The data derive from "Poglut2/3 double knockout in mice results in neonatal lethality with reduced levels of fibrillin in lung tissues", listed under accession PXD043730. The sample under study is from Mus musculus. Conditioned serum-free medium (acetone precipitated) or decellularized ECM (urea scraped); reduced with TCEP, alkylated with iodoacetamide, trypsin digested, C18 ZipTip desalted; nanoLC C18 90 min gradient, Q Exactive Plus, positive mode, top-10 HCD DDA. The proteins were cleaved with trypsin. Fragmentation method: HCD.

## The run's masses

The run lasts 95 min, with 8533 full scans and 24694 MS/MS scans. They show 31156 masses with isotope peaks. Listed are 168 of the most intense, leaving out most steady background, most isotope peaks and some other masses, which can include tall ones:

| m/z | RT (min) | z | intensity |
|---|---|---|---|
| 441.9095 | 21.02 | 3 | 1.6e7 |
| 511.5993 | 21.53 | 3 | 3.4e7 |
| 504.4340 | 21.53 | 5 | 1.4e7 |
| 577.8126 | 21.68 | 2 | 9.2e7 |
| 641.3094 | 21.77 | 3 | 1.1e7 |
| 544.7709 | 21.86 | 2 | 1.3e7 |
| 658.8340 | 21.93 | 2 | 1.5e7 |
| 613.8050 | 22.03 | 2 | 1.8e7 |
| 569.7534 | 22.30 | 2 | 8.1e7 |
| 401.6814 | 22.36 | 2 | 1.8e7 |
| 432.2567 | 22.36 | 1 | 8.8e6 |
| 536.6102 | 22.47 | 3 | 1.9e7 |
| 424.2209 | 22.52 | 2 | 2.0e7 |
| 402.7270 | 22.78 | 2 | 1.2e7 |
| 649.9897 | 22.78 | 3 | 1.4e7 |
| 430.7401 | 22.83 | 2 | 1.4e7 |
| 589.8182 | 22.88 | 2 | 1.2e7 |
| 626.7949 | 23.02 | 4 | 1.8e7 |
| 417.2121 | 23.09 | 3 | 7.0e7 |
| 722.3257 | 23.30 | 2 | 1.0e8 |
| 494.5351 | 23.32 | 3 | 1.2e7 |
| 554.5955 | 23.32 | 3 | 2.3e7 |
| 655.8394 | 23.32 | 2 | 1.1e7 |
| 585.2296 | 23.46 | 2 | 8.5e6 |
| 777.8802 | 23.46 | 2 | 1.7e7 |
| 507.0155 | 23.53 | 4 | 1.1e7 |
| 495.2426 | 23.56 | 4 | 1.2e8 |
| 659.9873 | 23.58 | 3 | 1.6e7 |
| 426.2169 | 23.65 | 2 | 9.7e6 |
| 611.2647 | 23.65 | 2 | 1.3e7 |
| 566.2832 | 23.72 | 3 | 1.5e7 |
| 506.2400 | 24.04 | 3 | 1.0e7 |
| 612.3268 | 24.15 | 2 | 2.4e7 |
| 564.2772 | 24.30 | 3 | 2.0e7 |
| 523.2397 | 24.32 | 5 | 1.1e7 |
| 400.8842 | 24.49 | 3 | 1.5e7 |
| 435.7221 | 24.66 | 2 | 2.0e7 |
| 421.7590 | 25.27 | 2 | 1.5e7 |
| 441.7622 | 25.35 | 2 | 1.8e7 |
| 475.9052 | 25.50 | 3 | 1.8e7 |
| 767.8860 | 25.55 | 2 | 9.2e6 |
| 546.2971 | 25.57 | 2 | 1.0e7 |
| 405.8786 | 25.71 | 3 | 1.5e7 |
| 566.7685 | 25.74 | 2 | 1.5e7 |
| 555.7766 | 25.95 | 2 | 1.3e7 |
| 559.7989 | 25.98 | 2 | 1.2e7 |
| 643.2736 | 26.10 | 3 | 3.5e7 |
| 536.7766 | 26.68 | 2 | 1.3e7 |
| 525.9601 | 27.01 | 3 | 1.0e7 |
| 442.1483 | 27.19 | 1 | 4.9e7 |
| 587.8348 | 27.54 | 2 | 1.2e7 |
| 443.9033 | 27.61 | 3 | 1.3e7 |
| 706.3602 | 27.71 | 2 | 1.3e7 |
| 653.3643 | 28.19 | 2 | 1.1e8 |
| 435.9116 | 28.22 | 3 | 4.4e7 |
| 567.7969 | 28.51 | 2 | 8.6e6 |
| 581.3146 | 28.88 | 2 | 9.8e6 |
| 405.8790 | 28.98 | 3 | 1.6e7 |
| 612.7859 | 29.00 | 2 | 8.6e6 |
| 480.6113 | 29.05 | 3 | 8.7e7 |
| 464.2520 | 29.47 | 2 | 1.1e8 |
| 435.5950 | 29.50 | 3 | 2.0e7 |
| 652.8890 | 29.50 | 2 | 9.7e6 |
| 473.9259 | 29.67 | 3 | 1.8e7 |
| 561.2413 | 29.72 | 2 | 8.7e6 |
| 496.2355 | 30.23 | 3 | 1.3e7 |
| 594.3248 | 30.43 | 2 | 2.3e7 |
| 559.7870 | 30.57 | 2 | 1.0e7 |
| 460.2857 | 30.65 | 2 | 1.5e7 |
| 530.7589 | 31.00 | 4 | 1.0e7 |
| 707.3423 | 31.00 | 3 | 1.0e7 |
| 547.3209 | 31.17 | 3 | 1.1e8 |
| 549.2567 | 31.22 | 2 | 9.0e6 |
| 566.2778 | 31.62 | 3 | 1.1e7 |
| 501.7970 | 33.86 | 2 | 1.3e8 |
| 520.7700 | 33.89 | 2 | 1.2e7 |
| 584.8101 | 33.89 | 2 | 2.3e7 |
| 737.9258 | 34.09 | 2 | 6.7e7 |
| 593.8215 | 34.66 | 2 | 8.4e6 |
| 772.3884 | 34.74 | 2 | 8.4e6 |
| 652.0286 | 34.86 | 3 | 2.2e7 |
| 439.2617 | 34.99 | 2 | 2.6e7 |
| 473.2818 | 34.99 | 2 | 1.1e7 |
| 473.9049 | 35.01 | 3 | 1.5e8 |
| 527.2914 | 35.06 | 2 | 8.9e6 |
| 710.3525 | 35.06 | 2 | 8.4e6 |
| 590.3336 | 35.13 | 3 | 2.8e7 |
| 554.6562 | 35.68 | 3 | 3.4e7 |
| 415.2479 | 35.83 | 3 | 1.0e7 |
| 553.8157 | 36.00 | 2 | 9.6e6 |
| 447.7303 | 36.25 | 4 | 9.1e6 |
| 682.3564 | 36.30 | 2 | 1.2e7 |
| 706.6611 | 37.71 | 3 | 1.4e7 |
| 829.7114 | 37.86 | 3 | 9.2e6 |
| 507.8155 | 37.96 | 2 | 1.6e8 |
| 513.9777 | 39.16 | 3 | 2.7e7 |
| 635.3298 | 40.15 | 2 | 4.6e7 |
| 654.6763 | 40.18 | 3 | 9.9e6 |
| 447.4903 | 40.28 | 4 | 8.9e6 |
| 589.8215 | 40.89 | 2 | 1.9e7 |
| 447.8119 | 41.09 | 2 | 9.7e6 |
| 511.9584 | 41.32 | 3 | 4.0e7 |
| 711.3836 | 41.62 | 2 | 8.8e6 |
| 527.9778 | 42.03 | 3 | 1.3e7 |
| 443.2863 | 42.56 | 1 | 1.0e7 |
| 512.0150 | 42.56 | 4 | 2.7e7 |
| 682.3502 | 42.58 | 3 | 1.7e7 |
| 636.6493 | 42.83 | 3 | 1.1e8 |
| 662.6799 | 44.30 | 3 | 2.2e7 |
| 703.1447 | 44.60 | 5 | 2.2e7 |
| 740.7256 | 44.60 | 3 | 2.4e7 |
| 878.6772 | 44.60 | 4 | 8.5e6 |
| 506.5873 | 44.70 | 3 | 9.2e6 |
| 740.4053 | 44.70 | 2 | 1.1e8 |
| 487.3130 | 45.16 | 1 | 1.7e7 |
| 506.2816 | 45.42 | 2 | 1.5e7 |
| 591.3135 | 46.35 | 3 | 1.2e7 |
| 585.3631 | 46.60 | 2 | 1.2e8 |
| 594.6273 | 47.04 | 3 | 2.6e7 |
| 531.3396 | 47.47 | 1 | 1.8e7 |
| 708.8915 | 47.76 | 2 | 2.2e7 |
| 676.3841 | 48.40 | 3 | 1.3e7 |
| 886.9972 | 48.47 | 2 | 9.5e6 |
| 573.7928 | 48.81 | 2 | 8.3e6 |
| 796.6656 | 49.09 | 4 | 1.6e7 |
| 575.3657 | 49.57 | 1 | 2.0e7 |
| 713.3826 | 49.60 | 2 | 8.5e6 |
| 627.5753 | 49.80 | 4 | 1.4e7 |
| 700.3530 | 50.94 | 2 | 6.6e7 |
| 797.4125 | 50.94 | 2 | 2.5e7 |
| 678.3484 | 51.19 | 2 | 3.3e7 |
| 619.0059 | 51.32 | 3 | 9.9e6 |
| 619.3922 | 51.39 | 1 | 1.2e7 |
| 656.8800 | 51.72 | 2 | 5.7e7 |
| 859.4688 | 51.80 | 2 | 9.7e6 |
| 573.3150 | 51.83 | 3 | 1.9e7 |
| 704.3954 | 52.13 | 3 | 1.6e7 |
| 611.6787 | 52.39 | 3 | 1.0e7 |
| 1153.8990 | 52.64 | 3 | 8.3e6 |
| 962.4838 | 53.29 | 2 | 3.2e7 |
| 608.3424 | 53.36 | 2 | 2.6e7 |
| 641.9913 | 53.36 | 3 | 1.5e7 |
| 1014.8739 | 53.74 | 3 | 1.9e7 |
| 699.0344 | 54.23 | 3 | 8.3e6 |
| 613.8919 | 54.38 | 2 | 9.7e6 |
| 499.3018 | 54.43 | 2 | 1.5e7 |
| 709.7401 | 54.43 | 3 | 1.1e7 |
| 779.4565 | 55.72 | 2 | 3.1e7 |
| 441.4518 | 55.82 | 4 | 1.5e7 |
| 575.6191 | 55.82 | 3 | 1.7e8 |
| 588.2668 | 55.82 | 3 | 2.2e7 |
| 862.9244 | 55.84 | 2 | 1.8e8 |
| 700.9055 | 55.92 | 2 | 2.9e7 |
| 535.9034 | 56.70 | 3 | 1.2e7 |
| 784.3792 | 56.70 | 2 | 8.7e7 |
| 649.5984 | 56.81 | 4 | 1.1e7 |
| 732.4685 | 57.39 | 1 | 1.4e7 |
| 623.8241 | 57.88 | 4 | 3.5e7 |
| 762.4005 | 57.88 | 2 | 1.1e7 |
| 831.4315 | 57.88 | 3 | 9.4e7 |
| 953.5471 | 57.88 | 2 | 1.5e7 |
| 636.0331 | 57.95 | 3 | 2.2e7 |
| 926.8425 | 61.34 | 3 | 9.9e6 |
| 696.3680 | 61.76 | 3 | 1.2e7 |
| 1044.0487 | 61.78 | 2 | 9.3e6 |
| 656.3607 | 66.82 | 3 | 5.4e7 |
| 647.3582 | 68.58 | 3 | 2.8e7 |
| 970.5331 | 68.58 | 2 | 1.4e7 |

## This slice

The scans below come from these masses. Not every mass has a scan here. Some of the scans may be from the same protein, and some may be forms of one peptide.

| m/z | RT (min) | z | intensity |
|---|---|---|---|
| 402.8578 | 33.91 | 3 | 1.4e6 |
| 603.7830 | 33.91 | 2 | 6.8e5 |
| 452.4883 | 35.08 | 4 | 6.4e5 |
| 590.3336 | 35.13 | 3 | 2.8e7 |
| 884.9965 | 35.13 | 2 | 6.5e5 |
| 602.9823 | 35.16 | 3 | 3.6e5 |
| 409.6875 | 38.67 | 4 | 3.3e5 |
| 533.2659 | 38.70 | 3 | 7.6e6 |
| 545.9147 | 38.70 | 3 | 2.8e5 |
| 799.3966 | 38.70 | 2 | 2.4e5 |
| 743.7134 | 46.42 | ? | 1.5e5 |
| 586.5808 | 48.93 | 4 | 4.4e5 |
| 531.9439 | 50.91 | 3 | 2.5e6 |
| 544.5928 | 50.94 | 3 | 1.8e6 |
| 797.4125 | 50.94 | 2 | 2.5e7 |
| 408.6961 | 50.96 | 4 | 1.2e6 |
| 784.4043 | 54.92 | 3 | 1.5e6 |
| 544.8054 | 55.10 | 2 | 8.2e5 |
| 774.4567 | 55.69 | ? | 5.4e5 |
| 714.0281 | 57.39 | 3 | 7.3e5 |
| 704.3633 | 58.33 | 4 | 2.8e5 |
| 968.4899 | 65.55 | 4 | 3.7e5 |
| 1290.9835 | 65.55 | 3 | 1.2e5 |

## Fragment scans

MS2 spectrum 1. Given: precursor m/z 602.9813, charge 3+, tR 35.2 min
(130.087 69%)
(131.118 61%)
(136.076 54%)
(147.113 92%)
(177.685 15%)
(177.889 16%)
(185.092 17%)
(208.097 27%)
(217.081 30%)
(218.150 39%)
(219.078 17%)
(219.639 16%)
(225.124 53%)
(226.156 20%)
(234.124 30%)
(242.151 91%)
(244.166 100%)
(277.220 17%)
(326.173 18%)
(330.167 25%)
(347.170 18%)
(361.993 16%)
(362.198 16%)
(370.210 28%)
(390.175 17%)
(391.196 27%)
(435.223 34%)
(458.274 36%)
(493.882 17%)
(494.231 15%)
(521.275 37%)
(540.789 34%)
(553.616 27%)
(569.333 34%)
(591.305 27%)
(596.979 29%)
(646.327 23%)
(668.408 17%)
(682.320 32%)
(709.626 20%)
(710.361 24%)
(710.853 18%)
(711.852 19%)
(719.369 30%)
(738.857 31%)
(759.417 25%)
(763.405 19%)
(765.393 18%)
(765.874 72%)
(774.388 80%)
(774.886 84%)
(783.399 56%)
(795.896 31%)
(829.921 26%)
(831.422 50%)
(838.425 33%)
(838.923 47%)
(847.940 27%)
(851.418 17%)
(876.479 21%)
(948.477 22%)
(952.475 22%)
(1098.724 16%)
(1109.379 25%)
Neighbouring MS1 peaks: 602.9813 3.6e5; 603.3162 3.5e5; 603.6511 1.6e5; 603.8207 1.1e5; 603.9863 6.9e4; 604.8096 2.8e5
Annotation: [(147.11, "y1 +K"), (218.15, "y2 +A"), (952.48, "y8"), (540.79, "y9(2+) +K"), (719.37, "y12(2+) +LED"), (783.40, "y13(2+) +Q"), (242.15, "b2 +LQ"), (370.21, "b3 +Q"), (682.32, "b11(2+)"), (738.86, "b12(2+) +L"), (130.09, "y1-NH3"), (710.36, "y12-H2O(2+)"), (710.85, "y12-NH3(2+)"), (774.39, "y13-H2O(2+)"), (774.89, "y13-NH3(2+)"), (838.92, "y14-NH3(2+)"), (225.12, "b2-NH3"), (838.43, "b7-NH3"), (596.98, "prec-H2O(3+)")]
Call: LQQLEDKLNNELLAK plus a calcium ion in place of two protons (+37.947 Da), site not determined (confidence 90%)
Protein: Alpha-1-antiproteinase (SERPINA1, P34955, Bos taurus), a common contaminant

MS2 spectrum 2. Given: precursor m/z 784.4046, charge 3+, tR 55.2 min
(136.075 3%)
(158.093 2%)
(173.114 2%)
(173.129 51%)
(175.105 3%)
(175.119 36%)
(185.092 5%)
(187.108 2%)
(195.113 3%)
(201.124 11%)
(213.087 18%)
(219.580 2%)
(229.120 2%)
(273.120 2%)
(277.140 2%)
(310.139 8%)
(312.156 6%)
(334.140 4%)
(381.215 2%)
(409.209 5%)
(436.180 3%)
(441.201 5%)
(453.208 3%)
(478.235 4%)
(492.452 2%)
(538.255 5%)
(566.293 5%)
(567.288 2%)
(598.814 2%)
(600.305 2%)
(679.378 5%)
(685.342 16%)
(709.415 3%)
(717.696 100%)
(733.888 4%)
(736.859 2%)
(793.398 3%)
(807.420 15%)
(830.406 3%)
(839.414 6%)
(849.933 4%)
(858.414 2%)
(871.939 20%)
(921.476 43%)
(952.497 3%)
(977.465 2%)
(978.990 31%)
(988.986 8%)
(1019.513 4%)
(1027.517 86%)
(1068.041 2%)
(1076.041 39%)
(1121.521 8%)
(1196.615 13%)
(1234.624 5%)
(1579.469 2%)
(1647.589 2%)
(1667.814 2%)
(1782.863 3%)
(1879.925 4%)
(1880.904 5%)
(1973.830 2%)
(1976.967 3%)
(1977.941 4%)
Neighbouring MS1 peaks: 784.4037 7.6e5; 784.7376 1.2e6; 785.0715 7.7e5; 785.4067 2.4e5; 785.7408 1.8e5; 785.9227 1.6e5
Annotation: [(175.12, "y1 +R"), (453.21, "y3 +YD"), (566.29, "y4 +L"), (679.38, "y5 +I"), (839.41, "y6 +C[Carbamidomethyl]"), (952.50, "y7 +L"), (1196.62, "y9 +PF"), (598.81, "y9(2+)"), (733.89, "y11(2+) +NR"), (807.42, "y12(2+) +F"), (871.94, "y13(2+) +E"), (921.48, "y14(2+) +V"), (978.99, "y15(2+) +D"), (1027.52, "y16(2+) +P"), (685.34, "y16(3+)"), (1076.04, "y17(2+) +P"), (717.70, "y17(3+)"), (201.12, "b2 +SL"), (158.09, "y1-NH3"), (273.12, "y2-NH3"), (436.18, "y3-NH3"), (1234.62, "b11-H2O"), (173.13, "a2"), (185.09, "int(PD-CO)"), (195.11, "int(PP)"), (213.09, "int(PD)"), (229.12, "int(VE)"), (310.14, "int(PPD)"), (312.16, "int(PDV)"), (409.21, "int(PPDV)"), (441.20, "int(PDVE)"), (538.26, "int(PPDVE)"), (136.08, "imm Y")]
Call: SLPPDVEFNRPFLC[Carbamidomethyl]ILYDR (confidence 99%)
Protein: Alpha-1-antiproteinase (SERPINA1, P34955, Bos taurus), a common contaminant

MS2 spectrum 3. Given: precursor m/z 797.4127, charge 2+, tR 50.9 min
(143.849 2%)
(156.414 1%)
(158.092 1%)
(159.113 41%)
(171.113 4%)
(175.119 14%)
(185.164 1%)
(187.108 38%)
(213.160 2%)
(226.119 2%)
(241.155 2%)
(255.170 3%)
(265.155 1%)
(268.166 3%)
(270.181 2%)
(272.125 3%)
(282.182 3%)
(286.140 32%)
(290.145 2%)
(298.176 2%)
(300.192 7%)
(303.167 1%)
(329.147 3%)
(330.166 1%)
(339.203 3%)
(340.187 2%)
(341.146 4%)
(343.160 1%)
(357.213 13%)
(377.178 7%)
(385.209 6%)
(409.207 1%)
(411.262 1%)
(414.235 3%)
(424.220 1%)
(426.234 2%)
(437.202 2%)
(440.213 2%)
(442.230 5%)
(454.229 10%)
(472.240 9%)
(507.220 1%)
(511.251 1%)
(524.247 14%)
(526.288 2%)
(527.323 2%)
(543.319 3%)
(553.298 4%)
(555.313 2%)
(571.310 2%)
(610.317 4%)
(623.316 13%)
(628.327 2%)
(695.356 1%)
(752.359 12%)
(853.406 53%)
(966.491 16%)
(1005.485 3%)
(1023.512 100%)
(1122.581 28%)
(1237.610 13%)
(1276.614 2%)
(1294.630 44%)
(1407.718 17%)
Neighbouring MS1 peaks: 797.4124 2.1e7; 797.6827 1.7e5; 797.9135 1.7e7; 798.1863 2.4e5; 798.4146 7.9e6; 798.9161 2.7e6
Annotation: [(175.12, "y1 +R"), (290.15, "y2 +D"), (377.18, "y3 +S"), (524.25, "y4 +F"), (623.32, "y5 +V"), (752.36, "y6 +E"), (853.41, "y7 +T"), (966.49, "y8 +I"), (1023.51, "y9 +G"), (1122.58, "y10 +V"), (1237.61, "y11 +D"), (1294.63, "y12 +G"), (1407.72, "y13 +L"), (187.11, "b2 +SV"), (300.19, "b3 +L"), (357.21, "b4 +G"), (472.24, "b5 +D"), (571.31, "b6 +V"), (628.33, "b7 +G"), (158.09, "y1-NH3"), (507.22, "y4-NH3"), (1276.61, "y12-H2O"), (695.36, "y13-H2O(2+)"), (282.18, "b3-H2O"), (339.20, "b4-H2O"), (454.23, "b5-H2O"), (553.30, "b6-H2O"), (610.32, "b7-H2O"), (159.11, "a2"), (543.32, "a6"), (171.11, "int(LG)"), (185.16, "int(VL-CO)"), (213.16, "int(VL)"), (270.18, "int(VLG)"), (272.13, "int(GDV)"), (286.14, "int(LGD)"), (329.15, "int(GDVG)"), (330.17, "int(TEV)"), (385.21, "int(VLGD)")]
Call: SVLGDVGITEVFSDR (confidence 99%)
Protein: Alpha-1-antiproteinase (SERPINA1, P34955, Bos taurus), a common contaminant

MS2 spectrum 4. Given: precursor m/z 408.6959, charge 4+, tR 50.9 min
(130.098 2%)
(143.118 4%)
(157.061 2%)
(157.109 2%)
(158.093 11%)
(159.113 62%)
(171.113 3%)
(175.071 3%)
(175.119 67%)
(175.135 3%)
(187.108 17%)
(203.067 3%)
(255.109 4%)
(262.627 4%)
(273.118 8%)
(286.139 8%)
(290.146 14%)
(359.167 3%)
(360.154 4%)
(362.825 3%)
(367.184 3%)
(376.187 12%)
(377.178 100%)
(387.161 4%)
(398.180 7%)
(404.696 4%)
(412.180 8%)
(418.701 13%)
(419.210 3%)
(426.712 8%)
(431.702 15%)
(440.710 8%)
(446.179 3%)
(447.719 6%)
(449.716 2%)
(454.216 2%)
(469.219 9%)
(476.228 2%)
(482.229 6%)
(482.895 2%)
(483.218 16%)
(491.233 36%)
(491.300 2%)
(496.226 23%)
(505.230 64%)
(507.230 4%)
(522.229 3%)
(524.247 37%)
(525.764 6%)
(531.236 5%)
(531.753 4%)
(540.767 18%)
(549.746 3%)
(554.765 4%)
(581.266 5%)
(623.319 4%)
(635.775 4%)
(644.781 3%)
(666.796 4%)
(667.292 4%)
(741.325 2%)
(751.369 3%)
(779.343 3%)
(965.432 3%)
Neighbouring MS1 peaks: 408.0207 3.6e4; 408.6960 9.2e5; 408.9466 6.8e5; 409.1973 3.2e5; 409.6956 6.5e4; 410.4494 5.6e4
Against scan 3, the neutral mass is about 37.94 Da heavier. Shared peaks include scan 3's b2, y1, y2, y3, y4 and y5.
Annotation: [(175.12, "y1 +R"), (290.15, "y2 +D"), (377.18, "y3 +S"), (524.25, "y4 +F"), (262.63, "y4(2+)"), (623.32, "y5 +V"), (446.18, "y7(2+) +TE[Cation:Ca]"), (531.24, "y9(2+) +GI"), (666.80, "y12(2+) +GDV"), (187.11, "b2 +SV"), (157.11, "y1-H2O"), (158.09, "y1-NH3"), (273.12, "y2-NH3"), (359.17, "y3-H2O"), (360.15, "y3-NH3"), (522.23, "y9-H2O(2+)"), (159.11, "a2"), (143.12, "int(LG-CO)"), (171.11, "int(LG)"), (175.07, "int(SD-CO)"), (203.07, "int(SD)"), (286.14, "int(LGD)"), (667.29, "y12(2+) 13C")]
Call: SVLGDVGITEVFSDR with a calcium ion in place of two protons (+37.947 Da); the site is not settled (confidence 90%)
Protein: Alpha-1-antiproteinase (SERPINA1, P34955, Bos taurus), a common contaminant

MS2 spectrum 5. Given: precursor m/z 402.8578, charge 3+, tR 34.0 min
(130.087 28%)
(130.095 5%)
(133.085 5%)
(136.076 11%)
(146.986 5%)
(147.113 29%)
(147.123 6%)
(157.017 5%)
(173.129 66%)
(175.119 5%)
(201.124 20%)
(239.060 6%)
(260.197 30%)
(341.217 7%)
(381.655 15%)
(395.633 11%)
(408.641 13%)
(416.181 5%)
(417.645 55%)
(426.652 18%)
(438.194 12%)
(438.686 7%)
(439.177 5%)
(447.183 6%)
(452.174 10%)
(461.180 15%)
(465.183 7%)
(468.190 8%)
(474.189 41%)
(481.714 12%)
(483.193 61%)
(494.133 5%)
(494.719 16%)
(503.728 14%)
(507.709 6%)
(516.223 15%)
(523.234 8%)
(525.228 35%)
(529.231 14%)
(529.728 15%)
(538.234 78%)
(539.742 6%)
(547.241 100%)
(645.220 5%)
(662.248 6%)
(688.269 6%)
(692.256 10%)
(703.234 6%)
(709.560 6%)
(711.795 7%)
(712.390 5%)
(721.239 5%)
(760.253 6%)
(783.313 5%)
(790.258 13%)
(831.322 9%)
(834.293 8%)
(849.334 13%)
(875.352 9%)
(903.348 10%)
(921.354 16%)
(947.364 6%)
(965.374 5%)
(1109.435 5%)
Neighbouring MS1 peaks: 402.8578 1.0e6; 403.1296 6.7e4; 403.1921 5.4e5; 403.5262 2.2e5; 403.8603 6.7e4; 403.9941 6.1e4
Annotation: [(147.11, "y1 +K"), (260.20, "y2 +L"), (447.18, "y7(2+)"), (503.73, "y8(2+) +I"), (547.24, "y9(2+) +S"), (201.12, "b2 +LS"), (947.36, "b8"), (130.09, "y1-NH3"), (875.35, "y7-H2O"), (494.72, "y8-H2O(2+)"), (538.23, "y9-H2O(2+)"), (173.13, "a2"), (136.08, "imm Y")]
Call: LSISETYDLK with a calcium ion in place of two protons (+37.947 Da) (unlocalised) (confidence 90%)
Protein: Alpha-1-antiproteinase (SERPINA1, P34955, Bos taurus), a common contaminant

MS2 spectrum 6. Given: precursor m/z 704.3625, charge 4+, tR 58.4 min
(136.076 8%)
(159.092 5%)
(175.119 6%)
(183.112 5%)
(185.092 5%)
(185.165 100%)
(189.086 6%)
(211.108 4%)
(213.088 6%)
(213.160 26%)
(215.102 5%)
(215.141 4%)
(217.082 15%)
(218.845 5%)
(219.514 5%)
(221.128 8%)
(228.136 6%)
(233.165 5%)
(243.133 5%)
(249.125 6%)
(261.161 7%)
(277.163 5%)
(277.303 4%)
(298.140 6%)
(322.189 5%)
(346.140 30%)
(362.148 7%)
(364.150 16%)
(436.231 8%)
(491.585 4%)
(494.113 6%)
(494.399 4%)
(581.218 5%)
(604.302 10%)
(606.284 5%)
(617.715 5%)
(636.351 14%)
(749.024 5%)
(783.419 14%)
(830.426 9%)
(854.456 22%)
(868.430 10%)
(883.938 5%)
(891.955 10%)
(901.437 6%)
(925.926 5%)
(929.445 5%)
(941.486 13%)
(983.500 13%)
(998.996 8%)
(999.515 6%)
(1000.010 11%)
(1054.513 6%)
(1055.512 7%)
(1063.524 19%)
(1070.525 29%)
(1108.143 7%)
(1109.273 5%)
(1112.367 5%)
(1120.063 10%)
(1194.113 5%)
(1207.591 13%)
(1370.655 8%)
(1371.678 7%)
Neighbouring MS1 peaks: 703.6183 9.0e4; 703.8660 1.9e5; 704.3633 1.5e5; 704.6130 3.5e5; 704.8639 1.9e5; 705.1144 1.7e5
Annotation: [(175.12, "y1 +R"), (322.19, "y2 +F"), (436.23, "y3 +N"), (636.35, "y5 +SI"), (783.42, "y6 +F"), (854.46, "y7 +A"), (983.50, "y8 +E"), (1070.53, "y9 +S"), (1207.59, "y10 +H"), (604.30, "y10(2+)"), (1370.66, "y11 +Y"), (891.96, "y14(2+) +K[Carbamidomethyl]NL"), (941.49, "y15(2+) +V"), (999.00, "y16(2+) +D"), (1063.52, "y17(2+) +E"), (1120.06, "y18(2+) +L"), (213.16, "b2 +LV"), (1054.51, "y17-H2O(2+)"), (185.17, "a2"), (189.09, "int(DT-CO)"), (215.10, "int(VD)"), (215.14, "int(LE-CO)"), (217.08, "int(DT)"), (221.13, "int(TF-CO)"), (228.14, "int(NL)"), (233.17, "int(FL-CO)"), (243.13, "int(LE)"), (249.13, "int(TF)"), (261.16, "int(FL)"), (346.14, "int(DTF-H2O)"), (364.15, "int(DTF)"), (136.08, "imm Y")]
Call: LVDTFLEDVK[Carbamidomethyl]NLYHSEAFSINFR (confidence 70%)
Protein: Alpha-1-antiproteinase (SERPINA1, P34955, Bos taurus), a common contaminant, if the peptide is right

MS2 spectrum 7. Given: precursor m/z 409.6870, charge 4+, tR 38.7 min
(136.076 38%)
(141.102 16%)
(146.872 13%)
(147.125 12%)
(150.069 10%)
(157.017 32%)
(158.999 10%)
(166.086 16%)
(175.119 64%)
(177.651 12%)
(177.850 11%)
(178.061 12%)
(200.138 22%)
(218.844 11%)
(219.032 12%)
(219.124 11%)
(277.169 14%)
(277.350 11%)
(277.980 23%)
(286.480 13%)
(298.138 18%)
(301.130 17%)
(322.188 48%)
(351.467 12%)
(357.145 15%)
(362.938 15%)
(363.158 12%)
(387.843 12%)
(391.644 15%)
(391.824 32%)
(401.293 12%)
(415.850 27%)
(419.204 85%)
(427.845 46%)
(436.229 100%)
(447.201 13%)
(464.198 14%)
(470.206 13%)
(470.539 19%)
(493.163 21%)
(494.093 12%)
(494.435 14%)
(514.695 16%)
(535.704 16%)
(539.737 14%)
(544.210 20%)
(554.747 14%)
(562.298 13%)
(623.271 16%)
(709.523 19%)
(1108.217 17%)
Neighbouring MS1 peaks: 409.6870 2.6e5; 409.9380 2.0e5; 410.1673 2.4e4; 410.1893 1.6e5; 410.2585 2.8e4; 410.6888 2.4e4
Annotation: [(175.12, "y1 +R"), (322.19, "y2 +F"), (436.23, "y3 +N"), (554.75, "y9(2+)"), (623.27, "y10(2+) +H"), (415.85, "y10(3+)"), (470.21, "y11(3+) +Y"), (391.64, "b6(2+)"), (544.21, "b9(2+) +AFS"), (419.20, "y3-NH3"), (535.70, "b9-NH3(2+)"), (200.14, "a2"), (301.13, "int(YH)"), (136.08, "imm Y"), (470.54, "y11(3+) 13C")]
Call: NLYHSEAFSINFR, carrying a calcium ion in place of two protons (+37.947 Da) at an undetermined site (confidence 90%)
Protein: Alpha-1-antiproteinase (SERPINA1, P34955, Bos taurus), a common contaminant

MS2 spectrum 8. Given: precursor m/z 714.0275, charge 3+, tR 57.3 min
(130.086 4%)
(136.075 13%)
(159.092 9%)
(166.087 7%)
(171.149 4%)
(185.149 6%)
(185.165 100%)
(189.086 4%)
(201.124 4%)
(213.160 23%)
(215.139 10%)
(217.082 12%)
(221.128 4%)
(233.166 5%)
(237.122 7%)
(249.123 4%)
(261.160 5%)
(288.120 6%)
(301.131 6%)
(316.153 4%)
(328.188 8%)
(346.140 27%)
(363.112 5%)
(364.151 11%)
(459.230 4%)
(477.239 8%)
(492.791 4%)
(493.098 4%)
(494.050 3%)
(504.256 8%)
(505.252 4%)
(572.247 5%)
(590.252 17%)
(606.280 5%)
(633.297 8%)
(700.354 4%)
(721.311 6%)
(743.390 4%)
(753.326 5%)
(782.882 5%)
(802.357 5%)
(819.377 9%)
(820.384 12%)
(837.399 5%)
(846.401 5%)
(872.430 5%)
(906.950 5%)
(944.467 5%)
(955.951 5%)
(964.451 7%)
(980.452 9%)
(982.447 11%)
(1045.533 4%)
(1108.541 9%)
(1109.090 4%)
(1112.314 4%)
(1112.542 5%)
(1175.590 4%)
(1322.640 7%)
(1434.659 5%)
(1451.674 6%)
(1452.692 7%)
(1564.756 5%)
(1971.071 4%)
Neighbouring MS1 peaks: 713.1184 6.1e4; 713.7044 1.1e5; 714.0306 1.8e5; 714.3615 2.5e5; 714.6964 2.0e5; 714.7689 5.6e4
Annotation: [(166.09, "y1 +F"), (237.12, "y2 +A"), (590.25, "y5 +HSE"), (753.33, "y6 +Y"), (980.45, "y8 +NL"), (1108.54, "y9 +K"), (1322.64, "y11 +DV"), (1451.67, "y12 +E"), (1564.76, "y13 +L"), (782.88, "y13(2+)"), (906.95, "y15(2+) +TF"), (964.45, "y16(2+) +D"), (213.16, "b2 +LV"), (328.19, "b3 +D"), (572.25, "y5-H2O"), (1434.66, "y12-NH3"), (955.95, "y16-NH3(2+)"), (185.17, "a2"), (189.09, "int(DT-CO)"), (217.08, "int(DT)"), (221.13, "int(TF-CO)"), (233.17, "int(FL-CO)"), (249.12, "int(TF)"), (261.16, "int(FL)"), (288.12, "int(SEA)"), (301.13, "int(YH)"), (316.15, "int(VDT)"), (346.14, "int(DTF-H2O)"), (364.15, "int(DTF)"), (136.08, "imm Y")]
Call: LVDTFLEDVKNLYHSEAF (confidence 99%)
Protein: Alpha-1-antiproteinase (SERPINA1, P34955, Bos taurus), a common contaminant

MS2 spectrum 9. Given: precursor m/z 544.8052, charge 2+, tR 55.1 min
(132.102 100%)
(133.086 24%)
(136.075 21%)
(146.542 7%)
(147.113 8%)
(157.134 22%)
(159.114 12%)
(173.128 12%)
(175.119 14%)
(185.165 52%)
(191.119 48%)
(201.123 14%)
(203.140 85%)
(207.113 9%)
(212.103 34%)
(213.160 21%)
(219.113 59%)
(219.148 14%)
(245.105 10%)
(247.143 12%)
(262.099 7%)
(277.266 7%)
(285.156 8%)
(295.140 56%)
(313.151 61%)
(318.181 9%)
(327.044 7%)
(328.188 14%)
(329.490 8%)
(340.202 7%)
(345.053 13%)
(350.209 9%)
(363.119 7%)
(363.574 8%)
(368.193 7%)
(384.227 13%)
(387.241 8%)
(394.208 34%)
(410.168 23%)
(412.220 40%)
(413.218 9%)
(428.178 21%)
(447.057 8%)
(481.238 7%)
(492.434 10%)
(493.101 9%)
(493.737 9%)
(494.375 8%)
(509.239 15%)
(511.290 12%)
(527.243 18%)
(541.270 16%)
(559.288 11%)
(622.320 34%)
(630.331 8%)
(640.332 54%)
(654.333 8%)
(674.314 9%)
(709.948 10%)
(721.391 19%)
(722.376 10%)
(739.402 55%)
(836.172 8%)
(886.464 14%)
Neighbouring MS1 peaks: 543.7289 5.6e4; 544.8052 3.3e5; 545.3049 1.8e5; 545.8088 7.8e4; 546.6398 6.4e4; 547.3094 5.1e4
Annotation: [(132.10, "y1 +L"), (203.14, "y2 +A"), (350.21, "y3 +F"), (213.16, "b2 +VL"), (328.19, "b3 +D"), (640.33, "b6 +PNT"), (739.40, "b7 +V"), (886.46, "b8 +F"), (622.32, "b6-H2O"), (721.39, "b7-H2O"), (722.38, "b7-NH3"), (185.17, "a2"), (295.14, "int(PNT-H2O)"), (313.15, "int(PNT)"), (318.18, "int(VFA)"), (412.22, "int(PNTV)"), (428.18, "int(DPNT)"), (559.29, "int(PNTVF)"), (630.33, "int(PNTVFA)")]
Call: VLDPNTVFAL (confidence 99%)
Protein: Alpha-1-antiproteinase (SERPINA1, P34955, Bos taurus), a common contaminant

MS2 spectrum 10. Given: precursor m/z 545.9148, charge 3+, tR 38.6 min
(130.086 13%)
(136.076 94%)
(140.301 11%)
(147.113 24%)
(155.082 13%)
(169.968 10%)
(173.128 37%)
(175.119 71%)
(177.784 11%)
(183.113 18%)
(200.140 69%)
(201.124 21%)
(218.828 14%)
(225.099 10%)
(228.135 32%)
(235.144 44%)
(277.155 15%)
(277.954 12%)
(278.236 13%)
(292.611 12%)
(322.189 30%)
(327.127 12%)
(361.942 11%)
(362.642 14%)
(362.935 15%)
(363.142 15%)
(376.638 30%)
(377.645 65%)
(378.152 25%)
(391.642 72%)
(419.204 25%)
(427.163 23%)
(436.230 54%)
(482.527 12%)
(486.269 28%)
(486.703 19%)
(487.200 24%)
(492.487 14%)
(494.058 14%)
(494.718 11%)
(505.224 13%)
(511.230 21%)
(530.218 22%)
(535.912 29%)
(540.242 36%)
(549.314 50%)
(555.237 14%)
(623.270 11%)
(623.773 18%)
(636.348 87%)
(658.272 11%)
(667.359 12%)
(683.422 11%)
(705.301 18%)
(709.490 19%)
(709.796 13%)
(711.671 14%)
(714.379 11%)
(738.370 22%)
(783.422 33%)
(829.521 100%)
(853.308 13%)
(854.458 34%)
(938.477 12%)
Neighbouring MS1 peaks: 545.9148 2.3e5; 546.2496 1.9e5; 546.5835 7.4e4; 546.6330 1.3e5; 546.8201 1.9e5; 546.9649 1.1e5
Same neutral mass as scan 7, in a different charge state and at about the same time. The peaks in common include that scan's b6(2+), y1, y2, y3 and y10(2+).
Annotation: [(175.12, "y1 +R"), (322.19, "y2 +F"), (436.23, "y3 +N"), (549.31, "y4 +I"), (636.35, "y5 +S"), (783.42, "y6 +F"), (854.46, "y7 +A"), (511.23, "y8(2+) +E[Cation:Ca]"), (623.27, "y10(2+) +HS"), (228.14, "b2 +NL"), (391.64, "b6(2+)"), (853.31, "b7 +A"), (427.16, "b7(2+)"), (419.20, "y3-NH3"), (200.14, "a2"), (540.24, "prec-NH3(3+)"), (173.13, "int(SI-CO)"), (183.11, "int(SI-H2O)"), (201.12, "int(SI)"), (225.10, "int(HS)"), (277.16, "int(LY)"), (136.08, "imm Y")]
Call: NLYHSEAFSINFR + a calcium ion in place of two protons (+37.947 Da) (site open) (confidence 90%)
Protein: Alpha-1-antiproteinase (SERPINA1, P34955, Bos taurus), a common contaminant

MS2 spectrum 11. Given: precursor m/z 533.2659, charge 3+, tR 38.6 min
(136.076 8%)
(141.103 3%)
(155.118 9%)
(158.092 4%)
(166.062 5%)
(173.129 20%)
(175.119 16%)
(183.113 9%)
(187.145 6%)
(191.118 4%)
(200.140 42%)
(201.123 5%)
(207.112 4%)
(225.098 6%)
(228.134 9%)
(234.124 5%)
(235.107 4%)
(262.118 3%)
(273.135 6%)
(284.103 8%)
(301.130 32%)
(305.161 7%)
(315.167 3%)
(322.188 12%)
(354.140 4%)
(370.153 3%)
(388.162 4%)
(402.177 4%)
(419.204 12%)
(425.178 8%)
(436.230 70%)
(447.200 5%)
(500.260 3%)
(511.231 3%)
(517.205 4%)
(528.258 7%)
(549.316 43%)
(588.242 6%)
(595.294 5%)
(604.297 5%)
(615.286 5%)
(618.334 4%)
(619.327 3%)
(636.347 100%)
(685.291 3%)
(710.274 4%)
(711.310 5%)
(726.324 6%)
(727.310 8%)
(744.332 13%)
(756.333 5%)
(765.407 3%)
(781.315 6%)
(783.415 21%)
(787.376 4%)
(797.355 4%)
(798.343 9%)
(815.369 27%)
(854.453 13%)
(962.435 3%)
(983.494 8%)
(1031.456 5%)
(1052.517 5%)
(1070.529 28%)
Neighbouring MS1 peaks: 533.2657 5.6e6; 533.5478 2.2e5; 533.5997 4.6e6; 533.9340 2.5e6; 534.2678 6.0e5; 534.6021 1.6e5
Relative to scan 7, this peptide measures about 37.94 Da lighter. Shared peaks include that scan's y1, y2 and y3. Moved by the same mass, divided by the ion's charge: scan 7's y10(2+) to 604.30.
Annotation: [(175.12, "y1 +R"), (322.19, "y2 +F"), (436.23, "y3 +N"), (549.32, "y4 +I"), (636.35, "y5 +S"), (783.42, "y6 +F"), (854.45, "y7 +A"), (983.49, "y8 +E"), (1070.53, "y9 +S"), (604.30, "y10(2+) +H"), (228.13, "b2 +NL"), (528.26, "b4 +YH"), (615.29, "b5 +S"), (744.33, "b6 +E"), (815.37, "b7 +A"), (962.44, "b8 +F"), (158.09, "y1-NH3"), (305.16, "y2-NH3"), (419.20, "y3-NH3"), (618.33, "y5-H2O"), (619.33, "y5-NH3"), (765.41, "y6-H2O"), (1052.52, "y9-H2O"), (595.29, "y10-H2O(2+)"), (511.23, "b4-NH3"), (726.32, "b6-H2O"), (727.31, "b6-NH3"), (797.36, "b7-H2O"), (798.34, "b7-NH3"), (1031.46, "b9-H2O"), (200.14, "a2"), (500.26, "a4"), (787.38, "a7"), (173.13, "int(SI-CO)"), (183.11, "int(SI-H2O)"), (201.12, "int(SI)"), (207.11, "int(FS-CO)"), (225.10, "int(HS)"), (234.12, "int(NF-CO)"), (235.11, "int(FS)"), (262.12, "int(NF)"), (273.14, "int(YH-CO)"), (301.13, "int(YH)"), (315.17, "int(SIN)"), (354.14, "int(HSE)"), (370.15, "int(YHS-H2O)"), (388.16, "int(YHS)"), (425.18, "int(HSEA)"), (517.21, "int(YHSE)"), (136.08, "imm Y")]
Call: NLYHSEAFSINFR (confidence 99%)
Protein: Alpha-1-antiproteinase (SERPINA1, P34955, Bos taurus), a common contaminant

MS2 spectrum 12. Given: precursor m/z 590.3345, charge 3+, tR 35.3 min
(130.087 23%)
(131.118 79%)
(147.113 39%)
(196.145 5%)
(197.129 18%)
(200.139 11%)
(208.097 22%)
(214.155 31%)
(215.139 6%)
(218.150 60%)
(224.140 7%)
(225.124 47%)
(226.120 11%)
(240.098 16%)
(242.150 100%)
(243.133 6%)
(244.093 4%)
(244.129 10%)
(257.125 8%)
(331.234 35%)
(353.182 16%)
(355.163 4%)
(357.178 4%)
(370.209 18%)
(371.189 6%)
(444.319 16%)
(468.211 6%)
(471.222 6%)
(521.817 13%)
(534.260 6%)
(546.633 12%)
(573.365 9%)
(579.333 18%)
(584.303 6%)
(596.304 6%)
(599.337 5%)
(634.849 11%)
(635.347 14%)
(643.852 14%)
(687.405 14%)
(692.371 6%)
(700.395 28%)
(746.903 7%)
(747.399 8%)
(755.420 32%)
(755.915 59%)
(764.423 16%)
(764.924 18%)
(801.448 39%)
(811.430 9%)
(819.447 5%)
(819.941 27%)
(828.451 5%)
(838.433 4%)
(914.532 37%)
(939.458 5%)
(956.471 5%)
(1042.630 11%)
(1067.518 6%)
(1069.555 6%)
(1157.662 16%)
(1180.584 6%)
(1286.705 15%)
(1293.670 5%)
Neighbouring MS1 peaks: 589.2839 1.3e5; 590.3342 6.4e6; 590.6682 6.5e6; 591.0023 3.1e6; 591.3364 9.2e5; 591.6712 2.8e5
Against scan 1, the neutral mass is about 37.94 Da lighter. Recurring here: scan 1's b2, b3, y1 and y2. Shifted by that mass, divided by the ion's charge: that scan's y8 to 914.53, y9(2+) to 521.82, y12(2+) to 700.40, y13(2+) to 764.42.
Annotation: [(147.11, "y1 +K"), (218.15, "y2 +A"), (331.23, "y3 +L"), (444.32, "y4 +L"), (573.37, "y5 +E"), (687.41, "y6 +N"), (801.45, "y7 +N"), (914.53, "y8 +L"), (1042.63, "y9 +K"), (521.82, "y9(2+)"), (1157.66, "y10 +D"), (579.33, "y10(2+)"), (1286.71, "y11 +E"), (643.85, "y11(2+)"), (700.40, "y12(2+) +L"), (764.42, "y13(2+) +Q"), (828.45, "y14(2+) +Q"), (242.15, "b2 +LQ"), (370.21, "b3 +Q"), (130.09, "y1-NH3"), (200.14, "y2-H2O"), (634.85, "y11-H2O(2+)"), (755.42, "y13-H2O(2+)"), (755.92, "y13-NH3(2+)"), (819.45, "y14-H2O(2+)"), (819.94, "y14-NH3(2+)"), (224.14, "b2-H2O"), (225.12, "b2-NH3"), (353.18, "b3-NH3"), (838.43, "b7-NH3"), (214.16, "a2"), (215.14, "int(LE-CO)"), (243.13, "int(LE)"), (244.09, "int(NE)"), (244.13, "int(DK)"), (257.13, "int(QQ)"), (357.18, "int(NEL)"), (471.22, "int(LNNE)"), (635.35, "y11-H2O(2+) 13C"), (764.92, "y13(2+) 13C")]
Call: LQQLEDKLNNELLAK (confidence 99%)
Protein: Alpha-1-antiproteinase (SERPINA1, P34955, Bos taurus), a common contaminant

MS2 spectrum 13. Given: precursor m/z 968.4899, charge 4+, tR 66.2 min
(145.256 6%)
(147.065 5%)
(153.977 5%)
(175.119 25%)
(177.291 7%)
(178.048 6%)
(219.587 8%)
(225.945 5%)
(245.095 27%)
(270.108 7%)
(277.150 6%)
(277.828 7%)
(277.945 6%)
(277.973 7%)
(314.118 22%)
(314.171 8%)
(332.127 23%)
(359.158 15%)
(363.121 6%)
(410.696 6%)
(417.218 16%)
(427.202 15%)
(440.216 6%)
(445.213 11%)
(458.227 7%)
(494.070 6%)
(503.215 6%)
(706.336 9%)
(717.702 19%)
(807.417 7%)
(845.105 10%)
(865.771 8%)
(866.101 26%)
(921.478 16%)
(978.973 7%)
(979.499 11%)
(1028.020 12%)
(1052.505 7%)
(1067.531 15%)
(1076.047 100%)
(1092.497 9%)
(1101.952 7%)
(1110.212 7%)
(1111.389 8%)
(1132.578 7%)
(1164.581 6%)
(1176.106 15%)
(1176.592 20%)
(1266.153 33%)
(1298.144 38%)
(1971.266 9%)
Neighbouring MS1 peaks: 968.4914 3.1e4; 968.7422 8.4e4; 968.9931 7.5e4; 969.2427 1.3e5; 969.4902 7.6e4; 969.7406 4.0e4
Relative to scan 2, this peptide measures about 1519.74 Da heavier. Shared peaks include scan 2's y1, y12(2+), y14(2+), y15(2+), y17(2+) and y17(3+).
Annotation: [(175.12, "y1 +R"), (807.42, "y12(2+)"), (921.48, "y14(2+) +VE"), (978.97, "y15(2+) +D"), (1076.05, "y17(2+) +PP"), (717.70, "y17(3+)"), (1132.58, "y18(2+) +L"), (1176.11, "y19(2+) +S"), (1298.14, "y21(2+) +PM[Oxidation]"), (865.77, "y21(3+)"), (359.16, "b4"), (458.23, "b5 +V"), (1067.53, "y17-NH3(2+)"), (1266.15, "y21-CH4SO(2+)"), (270.11, "b3-H2O"), (440.22, "b5-H2O"), (245.10, "int(PM[Oxidation])"), (314.12, "int(PM[Oxidation]S-H2O)"), (314.17, "int(LEA)"), (332.13, "int(PM[Oxidation]S)"), (445.21, "int(IPM[Oxidation]S)")]
Call: GTEAVGSTFLEAIPM[Oxidation]SLPPDVEFNRPFLC[Carbamidomethyl]ILYDR (confidence 90%)
Protein: Alpha-1-antiproteinase (SERPINA1, P34955, Bos taurus), a common contaminant

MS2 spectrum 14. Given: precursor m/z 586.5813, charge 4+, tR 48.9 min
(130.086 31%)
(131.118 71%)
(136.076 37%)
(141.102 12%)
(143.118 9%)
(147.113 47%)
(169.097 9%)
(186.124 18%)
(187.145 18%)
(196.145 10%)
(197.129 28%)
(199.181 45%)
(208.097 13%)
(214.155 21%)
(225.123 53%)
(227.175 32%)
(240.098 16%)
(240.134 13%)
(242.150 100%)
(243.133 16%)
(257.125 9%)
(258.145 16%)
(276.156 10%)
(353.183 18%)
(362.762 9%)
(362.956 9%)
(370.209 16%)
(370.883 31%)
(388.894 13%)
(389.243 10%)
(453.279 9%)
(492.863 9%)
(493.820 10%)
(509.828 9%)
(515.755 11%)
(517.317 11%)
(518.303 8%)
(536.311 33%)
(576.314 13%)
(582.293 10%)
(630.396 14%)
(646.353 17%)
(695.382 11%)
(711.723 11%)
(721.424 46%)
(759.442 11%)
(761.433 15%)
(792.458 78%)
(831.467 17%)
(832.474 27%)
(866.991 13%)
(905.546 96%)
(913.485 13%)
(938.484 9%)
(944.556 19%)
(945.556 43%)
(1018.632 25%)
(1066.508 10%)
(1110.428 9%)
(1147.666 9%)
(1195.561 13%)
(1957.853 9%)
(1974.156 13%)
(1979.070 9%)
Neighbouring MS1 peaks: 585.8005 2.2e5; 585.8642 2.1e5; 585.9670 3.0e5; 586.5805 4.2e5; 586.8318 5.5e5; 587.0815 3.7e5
Compared with scan 12, this peptide measures about 574.31 Da heavier. Shared peaks include scan 12's b2, b3 and y1. Shifted by that mass: scan 12's y2 to 792.46 (y6 here), y3 to 905.55 (y7 here), y4 to 1018.63 (y8 here), y5 to 1147.67 (y9 here).
Annotation: [(147.11, "y1 +K"), (276.16, "y2 +E"), (389.24, "y3 +L"), (536.31, "y4 +F"), (721.42, "y5 +K[Carbamidomethyl]"), (792.46, "y6 +A"), (905.55, "y7 +L"), (453.28, "y7(2+)"), (1018.63, "y8 +L"), (509.83, "y8(2+)"), (1147.67, "y9 +E"), (242.15, "b2 +LQ"), (370.21, "b3 +Q"), (130.09, "y1-NH3"), (258.15, "y2-H2O"), (518.30, "y4-H2O"), (225.12, "b2-NH3"), (353.18, "b3-NH3"), (214.16, "a2"), (199.18, "int(LL-CO)"), (227.18, "int(LL)"), (243.13, "int(LE)"), (257.13, "int(QQ)"), (517.32, "int(LAK[Carbamidomethyl]F)")]
Call: LQQLEDKLNNELLAK[Carbamidomethyl]FLEK (confidence 90%)
Protein: Alpha-1-antiproteinase (SERPINA1, P34955, Bos taurus), a common contaminant

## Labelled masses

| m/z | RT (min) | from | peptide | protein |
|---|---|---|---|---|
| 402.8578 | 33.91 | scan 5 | LSISETYDLK with a calcium ion in place of two protons (+37.947 Da) (unlocalised) | SERPINA1 of Bos taurus, a contaminant |
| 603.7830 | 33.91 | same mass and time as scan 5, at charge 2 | LSISETYDLK + a calcium ion in place of two protons (+37.947 Da) (site open) | SERPINA1 of Bos taurus, a contaminant |
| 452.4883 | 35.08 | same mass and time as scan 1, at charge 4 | LQQLEDKLNNELLAK plus a calcium ion in place of two protons (+37.947 Da), site not determined | SERPINA1 of Bos taurus, a contaminant |
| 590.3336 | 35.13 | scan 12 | LQQLEDKLNNELLAK | SERPINA1 of Bos taurus, a contaminant |
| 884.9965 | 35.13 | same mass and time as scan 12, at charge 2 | LQQLEDKLNNELLAK | SERPINA1 of Bos taurus, a contaminant |
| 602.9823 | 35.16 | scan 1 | LQQLEDKLNNELLAK, carrying a calcium ion in place of two protons (+37.947 Da) at an undetermined site | SERPINA1 of Bos taurus, a contaminant |
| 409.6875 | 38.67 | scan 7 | NLYHSEAFSINFR plus a calcium ion in place of two protons (+37.947 Da), site not determined | SERPINA1 of Bos taurus, a contaminant |
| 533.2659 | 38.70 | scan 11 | NLYHSEAFSINFR | SERPINA1 of Bos taurus, a contaminant |
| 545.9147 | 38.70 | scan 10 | NLYHSEAFSINFR plus a calcium ion in place of two protons (+37.947 Da), site not determined | SERPINA1 of Bos taurus, a contaminant |
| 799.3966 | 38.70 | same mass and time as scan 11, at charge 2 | NLYHSEAFSINFR | SERPINA1 of Bos taurus, a contaminant |
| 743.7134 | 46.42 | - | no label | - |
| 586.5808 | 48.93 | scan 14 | LQQLEDKLNNELLAK[Carbamidomethyl]FLEK | SERPINA1 of Bos taurus, a contaminant |
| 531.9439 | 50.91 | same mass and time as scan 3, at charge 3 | SVLGDVGITEVFSDR | SERPINA1 of Bos taurus, a contaminant |
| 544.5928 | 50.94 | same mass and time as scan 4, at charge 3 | SVLGDVGITEVFSDR plus a calcium ion in place of two protons (+37.947 Da), site not determined | SERPINA1 of Bos taurus, a contaminant |
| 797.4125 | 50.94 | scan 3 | SVLGDVGITEVFSDR | SERPINA1 of Bos taurus, a contaminant |
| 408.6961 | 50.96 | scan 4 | SVLGDVGITEVFSDR plus a calcium ion in place of two protons (+37.947 Da), site not determined | SERPINA1 of Bos taurus, a contaminant |
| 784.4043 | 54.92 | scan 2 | SLPPDVEFNRPFLC[Carbamidomethyl]ILYDR | SERPINA1 of Bos taurus, a contaminant |
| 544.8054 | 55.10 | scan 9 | VLDPNTVFAL | SERPINA1 of Bos taurus, a contaminant |
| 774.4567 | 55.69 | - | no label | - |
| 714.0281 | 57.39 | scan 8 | LVDTFLEDVKNLYHSEAF | SERPINA1 of Bos taurus, a contaminant |
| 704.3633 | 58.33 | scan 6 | LVDTFLEDVK[Carbamidomethyl]NLYHSEAFSINFR (uncertain) | SERPINA1 of Bos taurus, a contaminant, if the peptide is right |
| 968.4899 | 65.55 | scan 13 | GTEAVGSTFLEAIPM[Oxidation]SLPPDVEFNRPFLC[Carbamidomethyl]ILYDR | SERPINA1 of Bos taurus, a contaminant |
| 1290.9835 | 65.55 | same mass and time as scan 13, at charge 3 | GTEAVGSTFLEAIPM[Oxidation]SLPPDVEFNRPFLC[Carbamidomethyl]ILYDR | SERPINA1 of Bos taurus, a contaminant |

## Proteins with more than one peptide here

- Scans 1, 2, 3, 4, 5, 7, 8, 9, 10, 11, 12, 13 and 14: 9 peptides of Alpha-1-antiproteinase (SERPINA1, P34955, Bos taurus), a common contaminant. These scans cover residues 148-170, 197-206, 282-300, 313-337 and 366-399 of its 416 residues. Scan 6 may belong here too.